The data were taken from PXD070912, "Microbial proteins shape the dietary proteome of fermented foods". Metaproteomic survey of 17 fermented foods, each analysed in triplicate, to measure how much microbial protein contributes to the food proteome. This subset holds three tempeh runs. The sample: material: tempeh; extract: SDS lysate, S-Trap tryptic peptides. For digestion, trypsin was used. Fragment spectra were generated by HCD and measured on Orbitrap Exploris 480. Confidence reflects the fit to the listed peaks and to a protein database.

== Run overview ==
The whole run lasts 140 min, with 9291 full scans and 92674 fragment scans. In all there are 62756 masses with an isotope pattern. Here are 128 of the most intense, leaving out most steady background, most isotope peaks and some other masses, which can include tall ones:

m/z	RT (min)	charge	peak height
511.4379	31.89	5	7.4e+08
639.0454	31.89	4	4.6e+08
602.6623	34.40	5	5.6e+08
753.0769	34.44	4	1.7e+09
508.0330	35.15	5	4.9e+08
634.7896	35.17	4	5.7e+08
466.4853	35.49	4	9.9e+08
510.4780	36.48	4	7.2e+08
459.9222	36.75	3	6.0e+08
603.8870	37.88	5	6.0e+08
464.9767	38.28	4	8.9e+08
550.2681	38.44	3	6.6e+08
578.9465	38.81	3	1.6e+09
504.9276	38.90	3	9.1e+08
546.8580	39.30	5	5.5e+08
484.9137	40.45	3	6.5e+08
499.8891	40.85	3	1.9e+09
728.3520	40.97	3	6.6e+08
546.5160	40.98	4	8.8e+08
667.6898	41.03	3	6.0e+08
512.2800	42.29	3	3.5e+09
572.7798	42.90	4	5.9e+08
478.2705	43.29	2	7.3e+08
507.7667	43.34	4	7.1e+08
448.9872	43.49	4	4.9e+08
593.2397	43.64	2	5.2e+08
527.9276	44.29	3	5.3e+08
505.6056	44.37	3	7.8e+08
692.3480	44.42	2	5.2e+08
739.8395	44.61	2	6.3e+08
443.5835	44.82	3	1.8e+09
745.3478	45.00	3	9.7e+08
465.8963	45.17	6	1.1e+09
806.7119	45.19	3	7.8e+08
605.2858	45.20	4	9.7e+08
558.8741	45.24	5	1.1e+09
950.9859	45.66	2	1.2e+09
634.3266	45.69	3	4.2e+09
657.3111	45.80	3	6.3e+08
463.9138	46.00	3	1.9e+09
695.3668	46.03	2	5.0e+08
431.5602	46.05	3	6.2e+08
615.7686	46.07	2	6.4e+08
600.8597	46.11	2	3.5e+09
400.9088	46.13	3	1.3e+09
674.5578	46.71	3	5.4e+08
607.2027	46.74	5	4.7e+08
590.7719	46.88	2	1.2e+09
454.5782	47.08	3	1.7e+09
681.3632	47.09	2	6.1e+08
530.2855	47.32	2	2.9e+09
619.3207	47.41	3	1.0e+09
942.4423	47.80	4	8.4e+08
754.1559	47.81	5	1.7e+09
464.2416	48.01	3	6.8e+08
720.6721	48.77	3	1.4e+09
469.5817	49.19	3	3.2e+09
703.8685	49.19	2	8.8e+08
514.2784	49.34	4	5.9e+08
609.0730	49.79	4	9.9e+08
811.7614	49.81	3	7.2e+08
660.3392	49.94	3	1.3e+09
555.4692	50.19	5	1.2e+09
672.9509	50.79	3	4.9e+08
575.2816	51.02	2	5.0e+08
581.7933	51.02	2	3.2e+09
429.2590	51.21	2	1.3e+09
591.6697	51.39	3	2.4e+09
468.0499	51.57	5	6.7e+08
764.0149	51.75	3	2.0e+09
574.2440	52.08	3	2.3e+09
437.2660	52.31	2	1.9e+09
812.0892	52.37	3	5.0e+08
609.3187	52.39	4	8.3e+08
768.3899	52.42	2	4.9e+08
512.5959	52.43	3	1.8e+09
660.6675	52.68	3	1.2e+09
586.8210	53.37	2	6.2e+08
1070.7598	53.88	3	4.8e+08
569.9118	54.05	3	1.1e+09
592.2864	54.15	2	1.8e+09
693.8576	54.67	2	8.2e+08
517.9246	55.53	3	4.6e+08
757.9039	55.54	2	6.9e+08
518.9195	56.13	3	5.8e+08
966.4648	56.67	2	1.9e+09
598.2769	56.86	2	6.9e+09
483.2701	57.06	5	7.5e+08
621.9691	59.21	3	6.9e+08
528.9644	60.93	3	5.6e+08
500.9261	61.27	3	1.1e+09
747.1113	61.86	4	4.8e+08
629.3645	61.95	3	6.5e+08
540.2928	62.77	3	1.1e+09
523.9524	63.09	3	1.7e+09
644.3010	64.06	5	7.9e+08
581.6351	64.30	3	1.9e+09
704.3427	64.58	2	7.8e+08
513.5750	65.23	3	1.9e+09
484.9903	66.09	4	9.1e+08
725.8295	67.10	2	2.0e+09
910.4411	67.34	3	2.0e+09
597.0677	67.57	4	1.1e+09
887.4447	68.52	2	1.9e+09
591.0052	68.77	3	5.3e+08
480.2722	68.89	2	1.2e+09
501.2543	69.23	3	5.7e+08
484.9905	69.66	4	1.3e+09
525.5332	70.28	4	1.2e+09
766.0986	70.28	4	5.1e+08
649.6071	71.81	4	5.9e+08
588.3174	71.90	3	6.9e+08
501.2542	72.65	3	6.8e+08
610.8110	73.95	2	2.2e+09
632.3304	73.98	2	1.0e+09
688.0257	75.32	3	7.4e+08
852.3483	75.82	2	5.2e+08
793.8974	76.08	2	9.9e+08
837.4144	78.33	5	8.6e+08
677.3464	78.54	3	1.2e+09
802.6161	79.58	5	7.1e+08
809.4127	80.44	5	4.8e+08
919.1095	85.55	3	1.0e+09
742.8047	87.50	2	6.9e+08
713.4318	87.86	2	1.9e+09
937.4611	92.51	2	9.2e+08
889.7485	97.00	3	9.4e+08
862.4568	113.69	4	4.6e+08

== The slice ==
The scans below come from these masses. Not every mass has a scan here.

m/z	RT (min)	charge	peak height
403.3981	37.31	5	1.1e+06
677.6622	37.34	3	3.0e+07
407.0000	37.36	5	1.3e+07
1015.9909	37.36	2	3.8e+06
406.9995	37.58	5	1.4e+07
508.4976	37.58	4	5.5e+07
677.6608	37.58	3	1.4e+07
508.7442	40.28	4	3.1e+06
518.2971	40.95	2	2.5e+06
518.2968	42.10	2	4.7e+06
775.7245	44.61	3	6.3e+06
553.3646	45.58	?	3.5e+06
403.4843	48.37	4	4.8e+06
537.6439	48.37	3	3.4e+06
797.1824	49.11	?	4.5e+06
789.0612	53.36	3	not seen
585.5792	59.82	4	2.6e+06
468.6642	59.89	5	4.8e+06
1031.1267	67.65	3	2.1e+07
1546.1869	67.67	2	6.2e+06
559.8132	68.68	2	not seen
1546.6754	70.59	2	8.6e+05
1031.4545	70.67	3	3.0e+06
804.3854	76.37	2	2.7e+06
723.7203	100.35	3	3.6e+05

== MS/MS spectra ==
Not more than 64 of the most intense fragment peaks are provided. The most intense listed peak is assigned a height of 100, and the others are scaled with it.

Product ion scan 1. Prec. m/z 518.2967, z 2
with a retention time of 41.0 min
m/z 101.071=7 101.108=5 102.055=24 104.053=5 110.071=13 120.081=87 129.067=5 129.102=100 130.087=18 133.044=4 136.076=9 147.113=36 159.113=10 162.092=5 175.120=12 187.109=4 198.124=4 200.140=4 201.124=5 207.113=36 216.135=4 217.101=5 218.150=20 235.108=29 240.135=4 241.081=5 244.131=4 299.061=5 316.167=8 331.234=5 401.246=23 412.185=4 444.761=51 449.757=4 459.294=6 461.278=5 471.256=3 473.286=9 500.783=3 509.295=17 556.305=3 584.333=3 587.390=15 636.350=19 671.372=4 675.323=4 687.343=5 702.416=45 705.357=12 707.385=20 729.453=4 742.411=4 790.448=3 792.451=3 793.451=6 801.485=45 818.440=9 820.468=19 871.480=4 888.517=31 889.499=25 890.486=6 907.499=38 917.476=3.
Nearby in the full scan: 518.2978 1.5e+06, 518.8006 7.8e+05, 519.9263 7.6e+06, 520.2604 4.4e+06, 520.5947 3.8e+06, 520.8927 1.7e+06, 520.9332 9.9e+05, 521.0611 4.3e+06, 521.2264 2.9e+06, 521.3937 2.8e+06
Fragment matches: 147.113 [y1 +K] | 218.150 [y2 +A] | 331.234 [y3 +I] | 459.294 [y4 +Q] | 587.390 [y5 +K] | 702.416 [y6 +D] | 801.485 [y7 +V] | 401.246 [y7^2] | 888.517 [y8 +S] | 444.761 [y8^2] | 235.108 [b2 +FS] | 705.357 [b6] | 818.440 [b7 +I] | 129.102 [y1-18] | 130.087 [y1-17] | 200.140 [y2-18] | 201.124 [y2-17] | 316.167 [b3-18] | 687.343 [b6-18] | 207.113 [a2] | 790.448 [a7] | 509.295 [precursor-18^2] | 159.113 [int. SV-28] | 187.109 [int. SV] | 216.135 [int. DK-28] | 244.131 [int. DK] | 471.256 [int. VDKQ] | 101.071 [imm. Q] | 101.108 [imm. K] | 120.081 [imm. F]
Matches:
  FSVDKQIAK, 99%

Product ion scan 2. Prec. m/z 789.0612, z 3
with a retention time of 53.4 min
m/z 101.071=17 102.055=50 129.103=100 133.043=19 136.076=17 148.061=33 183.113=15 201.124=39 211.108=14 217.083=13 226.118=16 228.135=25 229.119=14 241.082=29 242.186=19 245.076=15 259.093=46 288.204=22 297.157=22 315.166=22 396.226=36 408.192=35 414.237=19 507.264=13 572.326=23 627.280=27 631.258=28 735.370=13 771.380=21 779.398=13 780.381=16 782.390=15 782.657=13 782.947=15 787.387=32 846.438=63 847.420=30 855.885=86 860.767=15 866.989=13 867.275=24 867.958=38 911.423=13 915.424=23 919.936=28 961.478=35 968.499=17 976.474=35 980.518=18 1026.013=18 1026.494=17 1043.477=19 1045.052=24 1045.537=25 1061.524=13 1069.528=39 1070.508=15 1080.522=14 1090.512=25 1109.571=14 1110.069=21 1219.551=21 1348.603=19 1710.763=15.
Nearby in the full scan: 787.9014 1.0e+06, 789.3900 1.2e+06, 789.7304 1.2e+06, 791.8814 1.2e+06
Fragment matches: 148.061 [y1 +E] | 631.258 [y5] | 915.424 [y7 +QR] | 1043.477 [y8 +Q] | 1710.763 [y14] | 855.885 [y14^2] | 919.936 [y15^2 +K] | 976.474 [y16^2 +I] | 1026.013 [y17^2 +V] | 1069.528 [y18^2 +S] | 228.135 [b3 +GGL] | 315.166 [b4 +S] | 414.237 [b5 +V] | 867.958 [b16^2] | 980.518 [b18^2 +PQ] | 1045.052 [b19^2 +E] | 1109.571 [b20^2 +E] | 259.093 [y2-18] | 911.423 [y15-17^2] | 297.157 [b4-18] | 396.226 [b5-18] | 101.071 [imm. Q] | 102.055 [imm. E] | 1110.069 [b20^2 iso1]
Matches:
  GGLSVIKPPTDEQQQRPQEEE, 99%

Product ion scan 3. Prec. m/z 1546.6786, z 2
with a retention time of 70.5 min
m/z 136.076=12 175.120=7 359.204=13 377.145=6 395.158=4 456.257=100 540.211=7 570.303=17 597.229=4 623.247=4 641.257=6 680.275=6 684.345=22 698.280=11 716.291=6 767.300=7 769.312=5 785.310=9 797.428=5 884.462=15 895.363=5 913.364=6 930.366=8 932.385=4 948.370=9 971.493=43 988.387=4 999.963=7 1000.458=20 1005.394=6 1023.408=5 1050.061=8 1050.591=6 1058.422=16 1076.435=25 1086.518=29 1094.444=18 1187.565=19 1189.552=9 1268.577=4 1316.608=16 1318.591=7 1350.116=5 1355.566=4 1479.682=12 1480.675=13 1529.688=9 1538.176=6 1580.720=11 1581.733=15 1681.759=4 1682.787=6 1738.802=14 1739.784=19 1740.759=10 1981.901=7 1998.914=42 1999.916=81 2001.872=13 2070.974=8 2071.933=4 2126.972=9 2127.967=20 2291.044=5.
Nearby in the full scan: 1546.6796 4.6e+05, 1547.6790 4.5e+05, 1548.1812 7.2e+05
Fragment matches: 175.120 [y1 +R] | 359.204 [y3 +PS] | 456.257 [y4 +P] | 570.303 [y5 +N] | 684.345 [y6 +N] | 797.428 [y7 +I] | 884.462 [y8 +S] | 971.493 [y9 +S] | 1086.518 [y10 +N[Deamidated]] | 1187.565 [y11 +T] | 1316.608 [y12 +E] | 1479.682 [y13 +Y] | 1580.720 [y14 +T] | 1681.759 [y15 +T] | 1738.802 [y16 +G] | 1998.914 [y18 +PY] | 999.963 [y18^2] | 2126.972 [y20 +GA] | 395.158 [b4] | 716.291 [b7 +YGT] | 1023.408 [b10 +SYG] | 1094.444 [b11 +A] | 1981.901 [y18-17] | 377.145 [b4-18] | 540.211 [b5-18] | 597.229 [b6-18] | 698.280 [b7-18] | 785.310 [b8-18] | 948.370 [b9-18] | 1005.394 [b10-18] | 1076.435 [b11-18] | 1538.176 [precursor-17^2] | 136.076 [imm. Y] | 1480.675 [y13 iso1] | 1581.733 [y14 iso1] | 1999.916 [y18 iso1] | 2127.967 [y20 iso1]
Matches:
  GSYSYGTSYGAPYGTTYETN[Deamidated]SSINNPPSR, 99%

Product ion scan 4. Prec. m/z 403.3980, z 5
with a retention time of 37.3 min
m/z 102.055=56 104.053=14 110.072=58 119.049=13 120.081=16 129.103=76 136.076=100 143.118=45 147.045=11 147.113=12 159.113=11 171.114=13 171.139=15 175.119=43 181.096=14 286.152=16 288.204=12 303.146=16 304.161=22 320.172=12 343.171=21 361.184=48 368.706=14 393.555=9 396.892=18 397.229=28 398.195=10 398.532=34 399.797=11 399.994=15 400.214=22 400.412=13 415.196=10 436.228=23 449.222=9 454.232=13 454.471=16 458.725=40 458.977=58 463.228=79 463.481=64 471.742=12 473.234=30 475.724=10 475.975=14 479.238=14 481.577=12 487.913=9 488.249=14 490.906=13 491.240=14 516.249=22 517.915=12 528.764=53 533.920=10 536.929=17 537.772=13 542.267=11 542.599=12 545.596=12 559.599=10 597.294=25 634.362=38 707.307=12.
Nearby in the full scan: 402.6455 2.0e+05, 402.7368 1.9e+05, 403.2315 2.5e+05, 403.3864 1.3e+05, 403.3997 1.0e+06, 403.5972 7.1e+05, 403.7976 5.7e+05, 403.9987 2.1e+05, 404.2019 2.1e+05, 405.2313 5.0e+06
Fragment matches: 175.119 [y1 +R] | 304.161 [y2 +E] | 361.184 [y3 +G] | 181.096 [y3^2] | 415.196 [y8^2] | 471.742 [y9^2 +L] | 528.764 [y10^2 +N] | 597.294 [y11^2 +H] | 398.532 [y11^3] | 436.228 [y12^3 +L] | 479.238 [y13^3 +E] | 320.172 [b2 +YR] | 449.222 [b3 +E] | 707.307 [b5 +EE] | 286.152 [y2-18] | 343.171 [y3-18] | 463.228 [y9-17^2] | 303.146 [b2-17] | 399.797 [precursor-18^5] | 399.994 [precursor-17^5] | 102.055 [imm. E] | 110.072 [imm. H] | 136.076 [imm. Y]
Matches:
  YREEELHNLRGDGT[Dehydrated]GER, 60%
  YREEELHNLRGD[Dehydrated]GTGER, 25%
  none of these, 15%

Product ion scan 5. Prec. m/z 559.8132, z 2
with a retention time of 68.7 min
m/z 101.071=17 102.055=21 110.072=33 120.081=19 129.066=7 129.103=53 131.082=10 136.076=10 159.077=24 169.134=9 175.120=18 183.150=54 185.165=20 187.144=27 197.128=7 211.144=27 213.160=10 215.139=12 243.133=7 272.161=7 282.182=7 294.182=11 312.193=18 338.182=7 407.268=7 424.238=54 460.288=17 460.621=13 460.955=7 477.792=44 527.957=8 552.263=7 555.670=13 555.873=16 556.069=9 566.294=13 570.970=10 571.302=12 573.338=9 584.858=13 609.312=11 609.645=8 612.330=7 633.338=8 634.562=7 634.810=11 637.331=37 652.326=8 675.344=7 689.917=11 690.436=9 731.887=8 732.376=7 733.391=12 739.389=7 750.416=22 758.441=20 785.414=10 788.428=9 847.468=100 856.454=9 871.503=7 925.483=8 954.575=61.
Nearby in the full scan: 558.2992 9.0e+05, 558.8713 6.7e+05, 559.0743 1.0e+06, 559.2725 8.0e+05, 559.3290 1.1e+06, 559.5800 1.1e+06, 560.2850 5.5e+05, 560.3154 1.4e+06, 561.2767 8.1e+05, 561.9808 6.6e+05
Fragment matches: 175.120 [y1 +R] | 338.182 [y2 +Y] | 566.294 [y4 +VE] | 637.331 [y5 +A] | 750.416 [y6 +L] | 847.468 [y7 +P] | 424.238 [y7^2] | 159.077 [b2 +SA] | 272.161 [b3 +L] | 733.391 [y6-17] | 131.082 [a2] | 282.182 [int. ALP] | 102.055 [imm. E] | 136.076 [imm. Y]
Matches:
  SALPLAVEYR, 99%

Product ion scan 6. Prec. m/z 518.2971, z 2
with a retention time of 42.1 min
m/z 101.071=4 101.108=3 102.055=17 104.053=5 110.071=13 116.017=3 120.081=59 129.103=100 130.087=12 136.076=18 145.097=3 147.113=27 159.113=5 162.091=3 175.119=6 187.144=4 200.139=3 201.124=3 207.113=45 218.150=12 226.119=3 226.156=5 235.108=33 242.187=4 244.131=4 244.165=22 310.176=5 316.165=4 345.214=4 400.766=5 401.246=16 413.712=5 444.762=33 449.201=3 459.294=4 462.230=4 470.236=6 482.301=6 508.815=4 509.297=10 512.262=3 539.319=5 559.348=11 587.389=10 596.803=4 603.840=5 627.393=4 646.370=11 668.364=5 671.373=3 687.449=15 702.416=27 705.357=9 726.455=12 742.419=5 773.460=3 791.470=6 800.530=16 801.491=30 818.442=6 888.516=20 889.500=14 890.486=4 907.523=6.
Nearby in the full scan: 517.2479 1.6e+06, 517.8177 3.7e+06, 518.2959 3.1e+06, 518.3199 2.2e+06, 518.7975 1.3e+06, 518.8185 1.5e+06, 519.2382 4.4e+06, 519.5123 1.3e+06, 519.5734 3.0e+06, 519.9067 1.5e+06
The same precursor as scan 1. Shared peaks include scan 1's y2, y4, y5, y6, y7, y7^2, y8 and y8^2.
Fragment matches: 147.113 [y1 +K] | 218.150 [y2 +A] | 459.294 [y4 +QI] | 587.389 [y5 +K] | 702.416 [y6 +D] | 801.491 [y7 +V] | 401.246 [y7^2] | 888.516 [y8 +S] | 444.762 [y8^2] | 235.108 [b2 +FS] | 449.201 [b4 +VD] | 705.357 [b6 +KQ] | 818.442 [b7 +I] | 129.103 [y1-18] | 130.087 [y1-17] | 200.139 [y2-18] | 201.124 [y2-17] | 316.165 [b3-18] | 207.113 [a2] | 244.131 [int. DK] | 101.071 [imm. Q] | 101.108 [imm. K] | 120.081 [imm. F]
Matches:
  FSVDKQIAK, 99%

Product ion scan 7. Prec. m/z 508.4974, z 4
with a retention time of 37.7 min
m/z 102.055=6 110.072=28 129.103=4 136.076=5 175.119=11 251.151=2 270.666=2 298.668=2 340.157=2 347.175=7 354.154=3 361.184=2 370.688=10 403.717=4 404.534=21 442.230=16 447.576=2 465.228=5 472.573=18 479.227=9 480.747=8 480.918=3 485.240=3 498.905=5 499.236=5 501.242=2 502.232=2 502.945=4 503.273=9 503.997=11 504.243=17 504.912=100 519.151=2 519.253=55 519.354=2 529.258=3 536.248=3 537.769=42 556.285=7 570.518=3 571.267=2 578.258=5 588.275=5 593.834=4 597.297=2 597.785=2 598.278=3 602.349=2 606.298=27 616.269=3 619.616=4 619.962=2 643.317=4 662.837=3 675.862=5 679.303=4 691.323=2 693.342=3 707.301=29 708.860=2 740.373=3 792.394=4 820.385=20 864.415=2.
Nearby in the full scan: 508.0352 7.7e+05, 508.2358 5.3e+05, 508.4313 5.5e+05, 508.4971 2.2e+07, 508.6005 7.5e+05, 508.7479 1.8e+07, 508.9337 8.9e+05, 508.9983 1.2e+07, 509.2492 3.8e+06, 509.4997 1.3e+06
Fragment matches: 175.119 [y1 +R] | 361.184 [y3 +GE] | 519.253 [y5 +GT] | 480.747 [y9^2] | 537.769 [y10^2 +N] | 606.298 [y11^2 +H] | 404.534 [y11^3] | 662.837 [y12^2 +L] | 442.230 [y12^3] | 485.240 [y13^3 +E] | 571.267 [y15^3 +EE] | 578.258 [b4] | 707.301 [b5 +E] | 354.154 [b5^2] | 820.385 [b6 +L] | 479.227 [b7^2 +H] | 536.248 [b8^2 +N] | 504.912 [b12^3] | 864.415 [b15^2 +GTG] | 501.242 [y5-18] | 502.232 [y5-17] | 616.269 [y6-18] | 529.258 [y10-17^2] | 597.297 [y11-18^2] | 597.785 [y11-17^2] | 679.303 [a5] | 792.394 [a6] | 503.997 [precursor-18^4] | 504.243 [precursor-17^4] | 251.151 [int. LH] | 102.055 [imm. E] | 110.072 [imm. H] | 136.076 [imm. Y]
Matches:
  YREEELHNLRGDGTGER, 99%

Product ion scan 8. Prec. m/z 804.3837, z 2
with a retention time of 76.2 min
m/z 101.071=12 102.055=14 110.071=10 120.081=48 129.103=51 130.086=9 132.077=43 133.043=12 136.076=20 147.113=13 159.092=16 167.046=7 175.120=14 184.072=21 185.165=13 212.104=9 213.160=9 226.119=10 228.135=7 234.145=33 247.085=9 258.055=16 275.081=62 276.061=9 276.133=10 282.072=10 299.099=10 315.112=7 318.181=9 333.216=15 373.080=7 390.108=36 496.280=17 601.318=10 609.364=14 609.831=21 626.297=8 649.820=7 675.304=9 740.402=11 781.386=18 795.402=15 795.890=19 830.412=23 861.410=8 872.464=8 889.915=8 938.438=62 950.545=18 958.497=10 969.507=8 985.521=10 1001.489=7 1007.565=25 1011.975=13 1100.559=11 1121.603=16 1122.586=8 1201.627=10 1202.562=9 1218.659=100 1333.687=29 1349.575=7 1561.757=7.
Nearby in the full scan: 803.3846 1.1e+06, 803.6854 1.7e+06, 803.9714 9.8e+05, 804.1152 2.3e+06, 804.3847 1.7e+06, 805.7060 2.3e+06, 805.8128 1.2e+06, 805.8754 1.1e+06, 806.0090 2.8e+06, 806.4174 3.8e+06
Fragment matches: 147.113 [y1 +K] | 234.145 [y2 +S] | 333.216 [y3 +V] | 496.280 [y4 +Y] | 609.364 [y5 +L] | 740.402 [y6 +M] | 950.545 [y8 +PL] | 1007.565 [y9 +G] | 1121.603 [y10 +N] | 1218.659 [y11 +P] | 609.831 [y11^2] | 1333.687 [y12 +D] | 275.081 [b2 +NC[Carbamidomethyl]] | 390.108 [b3 +D] | 129.103 [y1-18] | 130.086 [y1-17] | 1201.627 [y11-17] | 601.318 [y11-17^2] | 258.055 [b2-17] | 373.080 [b3-17] | 247.085 [a2] | 212.104 [int. PN] | 133.043 [imm. C(cam)] | 136.076 [imm. Y]
Matches:
  NC[Carbamidomethyl]DPNGPLMLYVSK, 99%

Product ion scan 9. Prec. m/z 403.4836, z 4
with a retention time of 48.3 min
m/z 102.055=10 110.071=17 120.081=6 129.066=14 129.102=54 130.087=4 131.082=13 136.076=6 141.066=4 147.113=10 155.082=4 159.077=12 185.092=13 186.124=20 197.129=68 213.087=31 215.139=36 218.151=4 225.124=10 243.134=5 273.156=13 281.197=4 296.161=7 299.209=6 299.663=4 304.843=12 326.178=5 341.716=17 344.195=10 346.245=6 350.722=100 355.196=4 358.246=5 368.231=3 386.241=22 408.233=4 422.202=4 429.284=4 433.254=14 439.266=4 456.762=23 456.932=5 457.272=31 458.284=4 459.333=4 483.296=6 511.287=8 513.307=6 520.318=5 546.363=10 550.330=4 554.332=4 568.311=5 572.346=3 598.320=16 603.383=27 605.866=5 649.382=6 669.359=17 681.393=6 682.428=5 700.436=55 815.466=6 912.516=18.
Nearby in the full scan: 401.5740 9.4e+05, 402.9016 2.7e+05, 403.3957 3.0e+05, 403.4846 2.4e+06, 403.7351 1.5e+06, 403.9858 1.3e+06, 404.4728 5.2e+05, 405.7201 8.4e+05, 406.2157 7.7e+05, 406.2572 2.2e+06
Fragment matches: 147.113 [y1 +K] | 218.151 [y2 +A] | 346.245 [y3 +K] | 459.333 [y4 +L] | 546.363 [y5 +S] | 603.383 [y6 +G] | 700.436 [y7 +P] | 350.722 [y7^2] | 815.466 [y8 +D] | 408.233 [y8^2] | 912.516 [y9 +P] | 456.762 [y9^2] | 304.843 [y9^3] | 513.307 [y10^2 +I] | 605.866 [y12^2 +GK] | 649.382 [y13^2 +S] | 433.254 [y13^3] | 456.932 [y14^3 +A] | 243.134 [b2 +EI] | 129.102 [y1-18] | 130.087 [y1-17] | 682.428 [y7-18] | 341.716 [y7-18^2] | 225.124 [b2-18] | 296.161 [b3-18] | 568.311 [b6-18] | 681.393 [b7-18] | 102.055 [a1] | 215.139 [a2] | 131.082 [int. AS-28] | 141.066 [int. AS-18] | 155.082 [int. PG] | 159.077 [int. AS] | 185.092 [int. PD-28] | 186.124 [int. GK] | 213.087 [int. PD] | 273.156 [int. SGK] | 299.209 [int. GKI] | 344.195 [int. ASGK] | 355.196 [int. PGSL] | 386.241 [int. SGKI] | 483.296 [int. PGSLK] | 554.332 [int. PGSLKA]
Matches:
  EIASGKIPDPGSLKAK, 99%

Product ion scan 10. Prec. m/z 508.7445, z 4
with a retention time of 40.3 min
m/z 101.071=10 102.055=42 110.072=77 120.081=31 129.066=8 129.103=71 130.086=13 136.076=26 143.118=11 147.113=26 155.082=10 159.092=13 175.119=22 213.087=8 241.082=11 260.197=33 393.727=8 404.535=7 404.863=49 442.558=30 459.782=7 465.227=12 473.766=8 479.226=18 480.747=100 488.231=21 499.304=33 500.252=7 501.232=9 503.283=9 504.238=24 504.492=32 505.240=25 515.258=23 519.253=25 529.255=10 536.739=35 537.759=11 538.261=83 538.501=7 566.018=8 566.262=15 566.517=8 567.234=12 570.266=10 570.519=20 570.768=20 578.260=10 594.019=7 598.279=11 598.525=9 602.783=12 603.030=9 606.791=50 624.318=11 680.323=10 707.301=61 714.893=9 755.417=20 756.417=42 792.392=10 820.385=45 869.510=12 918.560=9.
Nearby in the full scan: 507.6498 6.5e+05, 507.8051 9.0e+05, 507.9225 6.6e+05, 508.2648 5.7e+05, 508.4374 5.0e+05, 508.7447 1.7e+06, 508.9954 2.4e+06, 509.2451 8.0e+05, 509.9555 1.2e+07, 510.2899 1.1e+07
Relative to scan 7, the neutral mass is about 0.99 Da heavier. The peaks in common include that scan's b4, b5, b6, b7^2, y1, y5 and y9^2. Shifted by that mass, divided by the ion's charge: scan 7's b8^2 to 536.739, b12^3 to 505.240, y10^2 to 538.261, y11^2 to 606.791, y11^3 to 404.863.
Fragment matches: 175.119 [y1 +R] | 519.253 [y5] | 480.747 [y9^2] | 538.261 [y10^2 +N[Deamidated]] | 606.791 [y11^2 +H] | 404.863 [y11^3] | 442.558 [y12^3 +L] | 578.260 [b4] | 707.301 [b5 +E] | 820.385 [b6 +L] | 479.226 [b7^2 +H] | 536.739 [b8^2 +N[Deamidated]] | 505.240 [b12^3] | 529.255 [y10-18^2] | 598.279 [y11-17^2] | 792.392 [a6] | 504.238 [precursor-18^4] | 504.492 [precursor-17^4] | 102.055 [imm. E] | 110.072 [imm. H] | 136.076 [imm. Y]
Matches:
  YREEELHN[Deamidated]LRGDGTGER, 90%

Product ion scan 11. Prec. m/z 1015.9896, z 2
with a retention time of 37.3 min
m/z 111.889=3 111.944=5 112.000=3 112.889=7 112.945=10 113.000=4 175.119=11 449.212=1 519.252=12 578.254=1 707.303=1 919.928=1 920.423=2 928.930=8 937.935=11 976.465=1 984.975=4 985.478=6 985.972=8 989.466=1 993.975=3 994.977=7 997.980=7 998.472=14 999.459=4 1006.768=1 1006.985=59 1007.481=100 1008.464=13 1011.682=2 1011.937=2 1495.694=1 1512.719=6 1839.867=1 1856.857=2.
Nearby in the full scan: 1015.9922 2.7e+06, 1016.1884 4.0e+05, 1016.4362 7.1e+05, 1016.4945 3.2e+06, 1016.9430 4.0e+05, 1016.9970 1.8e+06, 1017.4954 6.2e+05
The same neutral mass as scan 7, at another charge and at about the same time. Recurring here: that scan's b4, b5, y1 and y5.
Fragment matches: 175.119 [y1 +R] | 519.252 [y5] | 449.212 [b3 +YRE] | 578.254 [b4 +E] | 707.303 [b5 +E] | 1512.719 [b12] | 1856.857 [b16] | 928.930 [b16^2] | 1495.694 [b12-17] | 919.928 [b16-18^2] | 920.423 [b16-17^2] | 1006.985 [precursor-18^2] | 1007.481 [precursor-17^2]
Matches:
  YREEELHNLRGDGTGER, 90%

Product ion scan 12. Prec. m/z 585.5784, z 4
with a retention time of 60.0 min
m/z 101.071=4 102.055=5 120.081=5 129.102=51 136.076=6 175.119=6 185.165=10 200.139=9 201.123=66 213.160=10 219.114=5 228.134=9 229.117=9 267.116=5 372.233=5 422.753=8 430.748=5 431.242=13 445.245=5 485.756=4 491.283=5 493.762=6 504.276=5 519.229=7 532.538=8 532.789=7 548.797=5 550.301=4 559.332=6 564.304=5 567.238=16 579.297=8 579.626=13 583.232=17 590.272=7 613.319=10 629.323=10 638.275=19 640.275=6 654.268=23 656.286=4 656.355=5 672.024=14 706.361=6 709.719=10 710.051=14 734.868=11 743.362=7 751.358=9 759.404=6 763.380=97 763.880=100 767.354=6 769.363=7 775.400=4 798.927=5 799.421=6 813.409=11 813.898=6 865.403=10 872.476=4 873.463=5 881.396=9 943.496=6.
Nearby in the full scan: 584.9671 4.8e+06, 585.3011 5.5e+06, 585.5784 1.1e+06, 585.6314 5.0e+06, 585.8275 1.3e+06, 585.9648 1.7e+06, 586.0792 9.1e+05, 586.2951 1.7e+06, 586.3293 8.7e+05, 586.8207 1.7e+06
Fragment matches: 175.119 [y1 +R] | 431.242 [y4 +AAN] | 559.332 [y5 +K] | 372.233 [y7^2 +AL] | 943.496 [y18^2] | 629.323 [y18^3] | 672.024 [y19^3 +K] | 709.719 [y20^3 +I] | 532.538 [y20^4] | 213.160 [b2 +LV] | 656.355 [b12^2] | 798.927 [b15^2 +VAD] | 185.165 [a2] | 102.055 [imm. E] | 532.789 [y20^4 iso1] | 710.051 [y20^3 iso1]
Matches:
  LVIKMEESRPGAVADALKAANR, 90%
Likely also present: KMEKELINLATM[Oxidation]C[Carbamidomethyl]R, charge 3, m/z 584.97; its peaks: 583.232 [y4] | 654.268 [y5] | 767.354 [y6] | 881.396 [y7]

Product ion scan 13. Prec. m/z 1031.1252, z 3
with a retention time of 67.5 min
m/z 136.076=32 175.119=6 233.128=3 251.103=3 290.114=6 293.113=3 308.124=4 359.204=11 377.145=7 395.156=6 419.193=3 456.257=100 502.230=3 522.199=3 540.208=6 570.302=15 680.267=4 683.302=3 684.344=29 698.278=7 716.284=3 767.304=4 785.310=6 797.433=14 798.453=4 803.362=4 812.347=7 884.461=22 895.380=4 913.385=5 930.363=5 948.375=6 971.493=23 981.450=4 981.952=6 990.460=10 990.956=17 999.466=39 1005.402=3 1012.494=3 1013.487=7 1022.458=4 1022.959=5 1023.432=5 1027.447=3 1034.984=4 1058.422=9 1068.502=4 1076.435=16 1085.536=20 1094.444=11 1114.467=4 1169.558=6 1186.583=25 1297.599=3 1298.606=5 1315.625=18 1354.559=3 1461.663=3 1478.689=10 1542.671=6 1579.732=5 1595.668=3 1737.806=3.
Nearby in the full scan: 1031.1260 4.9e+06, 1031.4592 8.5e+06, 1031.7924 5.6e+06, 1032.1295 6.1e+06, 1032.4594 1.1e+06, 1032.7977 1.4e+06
Relative to scan 3, this peptide measures about 0.99 Da lighter. The peaks in common include that scan's y1, y3, y4, y5, y6, y7, y8 and y9. Moved by the same mass: scan 3's y10 to 1085.536, y11 to 1186.583, y12 to 1315.625, y13 to 1478.689, y14 to 1579.732.
Fragment matches: 175.119 [y1 +R] | 359.204 [y3 +PS] | 456.257 [y4 +P] | 570.302 [y5 +N] | 684.344 [y6 +N] | 797.433 [y7 +I] | 884.461 [y8 +S] | 971.493 [y9 +S] | 1085.536 [y10 +N] | 1186.583 [y11 +T] | 1315.625 [y12 +E] | 1478.689 [y13 +Y] | 1579.732 [y14 +T] | 1737.806 [y16 +GT] | 999.466 [y18^2 +PY] | 1034.984 [y19^2 +A] | 308.124 [b3 +GSY] | 395.156 [b4 +S] | 716.284 [b7 +YGT] | 1094.444 [b11] | 1354.559 [b13 +PY] | 1068.502 [y10-17] | 1169.558 [y11-17] | 1298.606 [y12-17] | 1461.663 [y13-17] | 990.460 [y18-18^2] | 990.956 [y18-17^2] | 290.114 [b3-18] | 377.145 [b4-18] | 540.208 [b5-18] | 698.278 [b7-18] | 785.310 [b8-18] | 948.375 [b9-18] | 1005.402 [b10-18] | 1076.435 [b11-18] | 1595.668 [b16-18] | 251.103 [int. SY] | 293.113 [int. YE] | 419.193 [int. PYGT] | 683.302 [int. PYGTTY] | 136.076 [imm. Y]
Matches:
  GSYSYGTSYGAPYGTTYETNSSINNPPSR, 99%

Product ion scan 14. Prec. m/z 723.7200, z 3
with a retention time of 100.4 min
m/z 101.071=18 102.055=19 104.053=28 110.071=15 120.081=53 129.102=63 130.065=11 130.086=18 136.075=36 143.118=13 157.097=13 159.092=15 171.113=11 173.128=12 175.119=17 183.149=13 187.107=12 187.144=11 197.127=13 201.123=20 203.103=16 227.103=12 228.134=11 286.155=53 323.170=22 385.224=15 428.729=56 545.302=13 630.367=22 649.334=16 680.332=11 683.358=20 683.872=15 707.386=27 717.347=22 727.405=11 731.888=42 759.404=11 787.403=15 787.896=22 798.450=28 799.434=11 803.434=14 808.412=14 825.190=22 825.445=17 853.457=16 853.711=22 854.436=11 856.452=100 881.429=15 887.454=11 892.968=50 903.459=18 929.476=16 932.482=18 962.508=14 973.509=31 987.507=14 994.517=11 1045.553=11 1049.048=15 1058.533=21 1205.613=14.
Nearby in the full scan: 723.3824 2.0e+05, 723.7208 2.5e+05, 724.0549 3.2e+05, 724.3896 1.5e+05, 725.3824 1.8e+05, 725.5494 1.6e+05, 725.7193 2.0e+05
Fragment matches: 175.119 [y1 +R] | 759.404 [y7] | 856.452 [y8 +P] | 428.729 [y8^2] | 1058.533 [y10 +AM] | 683.358 [y13^2 +PPI] | 731.888 [y14^2 +P] | 892.968 [y17^2 +PPQ] | 286.155 [b2 +VW] | 385.224 [b3 +V] | 707.386 [b6 +PPQ] | 787.403 [b7-17] | 323.170 [int. PPQ] | 101.071 [imm. Q] | 102.055 [imm. E] | 104.053 [imm. M] | 159.092 [imm. W]
Matches:
  VWVPPQPPPIAMPEAAEAIR, 99%

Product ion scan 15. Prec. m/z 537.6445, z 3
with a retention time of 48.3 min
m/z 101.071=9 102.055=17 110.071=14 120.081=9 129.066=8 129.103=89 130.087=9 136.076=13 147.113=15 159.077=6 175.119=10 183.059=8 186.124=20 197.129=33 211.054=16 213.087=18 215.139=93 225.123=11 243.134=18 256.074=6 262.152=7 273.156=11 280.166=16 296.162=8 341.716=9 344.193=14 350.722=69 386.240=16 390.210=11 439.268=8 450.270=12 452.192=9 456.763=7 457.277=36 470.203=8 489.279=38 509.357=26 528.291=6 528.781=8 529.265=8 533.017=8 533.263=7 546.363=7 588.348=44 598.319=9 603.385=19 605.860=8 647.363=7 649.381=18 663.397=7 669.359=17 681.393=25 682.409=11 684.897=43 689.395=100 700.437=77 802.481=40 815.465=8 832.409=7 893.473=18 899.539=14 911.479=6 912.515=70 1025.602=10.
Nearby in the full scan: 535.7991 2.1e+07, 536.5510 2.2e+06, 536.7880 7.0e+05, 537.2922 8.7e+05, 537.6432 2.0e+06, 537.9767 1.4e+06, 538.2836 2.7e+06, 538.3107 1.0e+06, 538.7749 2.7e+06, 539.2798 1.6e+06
The same neutral mass as scan 9, at another charge and at about the same time. Recurring here: that scan's y6, y7, y7^2, y8, y9, y9^2, y12^2 and y13^2.
Fragment matches: 147.113 [y1 +K] | 546.363 [y5] | 603.385 [y6 +G] | 700.437 [y7 +P] | 350.722 [y7^2] | 815.465 [y8 +D] | 912.515 [y9 +P] | 456.763 [y9^2] | 1025.602 [y10 +I] | 605.860 [y12^2 +GK] | 649.381 [y13^2 +S] | 684.897 [y14^2 +A] | 243.134 [b2 +EI] | 911.479 [b9] | 129.103 [y1-18] | 130.087 [y1-17] | 341.716 [y7-18^2] | 225.123 [b2-18] | 296.162 [b3-18] | 681.393 [b7-18] | 893.473 [b9-18] | 102.055 [a1] | 215.139 [a2] | 159.077 [int. AS] | 186.124 [int. GK] | 213.087 [int. PD] | 273.156 [int. SGK] | 344.193 [int. ASGK] | 386.240 [int. SGKI]
Matches:
  EIASGKIPDPGSLKAK, 99%

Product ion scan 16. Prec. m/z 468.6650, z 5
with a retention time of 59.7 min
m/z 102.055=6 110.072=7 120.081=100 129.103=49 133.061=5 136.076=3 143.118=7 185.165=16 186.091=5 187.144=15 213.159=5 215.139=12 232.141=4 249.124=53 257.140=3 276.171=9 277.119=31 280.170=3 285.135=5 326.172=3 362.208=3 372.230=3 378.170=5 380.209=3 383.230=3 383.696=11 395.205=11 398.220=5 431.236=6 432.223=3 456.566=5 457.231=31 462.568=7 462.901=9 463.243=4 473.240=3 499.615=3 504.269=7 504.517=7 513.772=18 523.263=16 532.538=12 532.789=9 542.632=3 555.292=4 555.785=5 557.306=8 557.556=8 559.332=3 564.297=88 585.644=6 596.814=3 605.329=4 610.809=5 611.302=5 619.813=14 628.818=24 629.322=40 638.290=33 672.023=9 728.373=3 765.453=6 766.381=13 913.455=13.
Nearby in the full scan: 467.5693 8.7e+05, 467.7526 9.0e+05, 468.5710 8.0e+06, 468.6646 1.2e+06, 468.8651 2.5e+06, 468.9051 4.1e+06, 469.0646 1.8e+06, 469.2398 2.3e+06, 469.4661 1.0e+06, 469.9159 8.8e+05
Same neutral mass as scan 12, at another charge and at about the same time. Recurring here: scan 12's b2, y4, y5, y7^2, y18^3 and y19^3.
Fragment matches: 431.236 [y4] | 559.332 [y5 +K] | 280.170 [y5^2] | 372.230 [y7^2 +AL] | 499.615 [y15^3] | 542.632 [y16^3 +E] | 585.644 [y17^3 +E] | 629.322 [y18^3 +M] | 672.023 [y19^3 +K] | 213.159 [b2 +LV] | 185.165 [a2] | 102.055 [imm. E]
Matches:
  LVIKMEESRPGAVADALKAANR, 90%

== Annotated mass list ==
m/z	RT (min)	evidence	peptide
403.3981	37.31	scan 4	YREEELHNLRGDGT[Dehydrated]GER (site uncertain)
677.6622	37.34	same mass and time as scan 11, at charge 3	YREEELHNLRGDGTGER
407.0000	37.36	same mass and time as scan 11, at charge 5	YREEELHNLRGDGTGER
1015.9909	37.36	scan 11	YREEELHNLRGDGTGER
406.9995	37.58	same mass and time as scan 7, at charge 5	YREEELHNLRGDGTGER
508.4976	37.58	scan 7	YREEELHNLRGDGTGER
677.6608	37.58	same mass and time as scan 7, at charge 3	YREEELHNLRGDGTGER
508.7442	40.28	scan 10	YREEELHN[Deamidated]LRGDGTGER
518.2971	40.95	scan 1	FSVDKQIAK
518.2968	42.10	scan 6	FSVDKQIAK
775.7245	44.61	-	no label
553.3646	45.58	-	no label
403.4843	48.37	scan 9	EIASGKIPDPGSLKAK
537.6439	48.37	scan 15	EIASGKIPDPGSLKAK
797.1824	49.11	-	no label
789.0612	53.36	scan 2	GGLSVIKPPTDEQQQRPQEEE
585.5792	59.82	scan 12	LVIKMEESRPGAVADALKAANR
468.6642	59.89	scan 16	LVIKMEESRPGAVADALKAANR
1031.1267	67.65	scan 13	GSYSYGTSYGAPYGTTYETNSSINNPPSR
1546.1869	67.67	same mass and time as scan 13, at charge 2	GSYSYGTSYGAPYGTTYETNSSINNPPSR
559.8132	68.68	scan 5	SALPLAVEYR
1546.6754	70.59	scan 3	GSYSYGTSYGAPYGTTYETN[Deamidated]SSINNPPSR
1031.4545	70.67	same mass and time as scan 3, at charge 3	GSYSYGTSYGAPYGTTYETN[Deamidated]SSINNPPSR
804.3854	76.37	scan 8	NC[Carbamidomethyl]DPNGPLMLYVSK
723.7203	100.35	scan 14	VWVPPQPPPIAMPEAAEAIR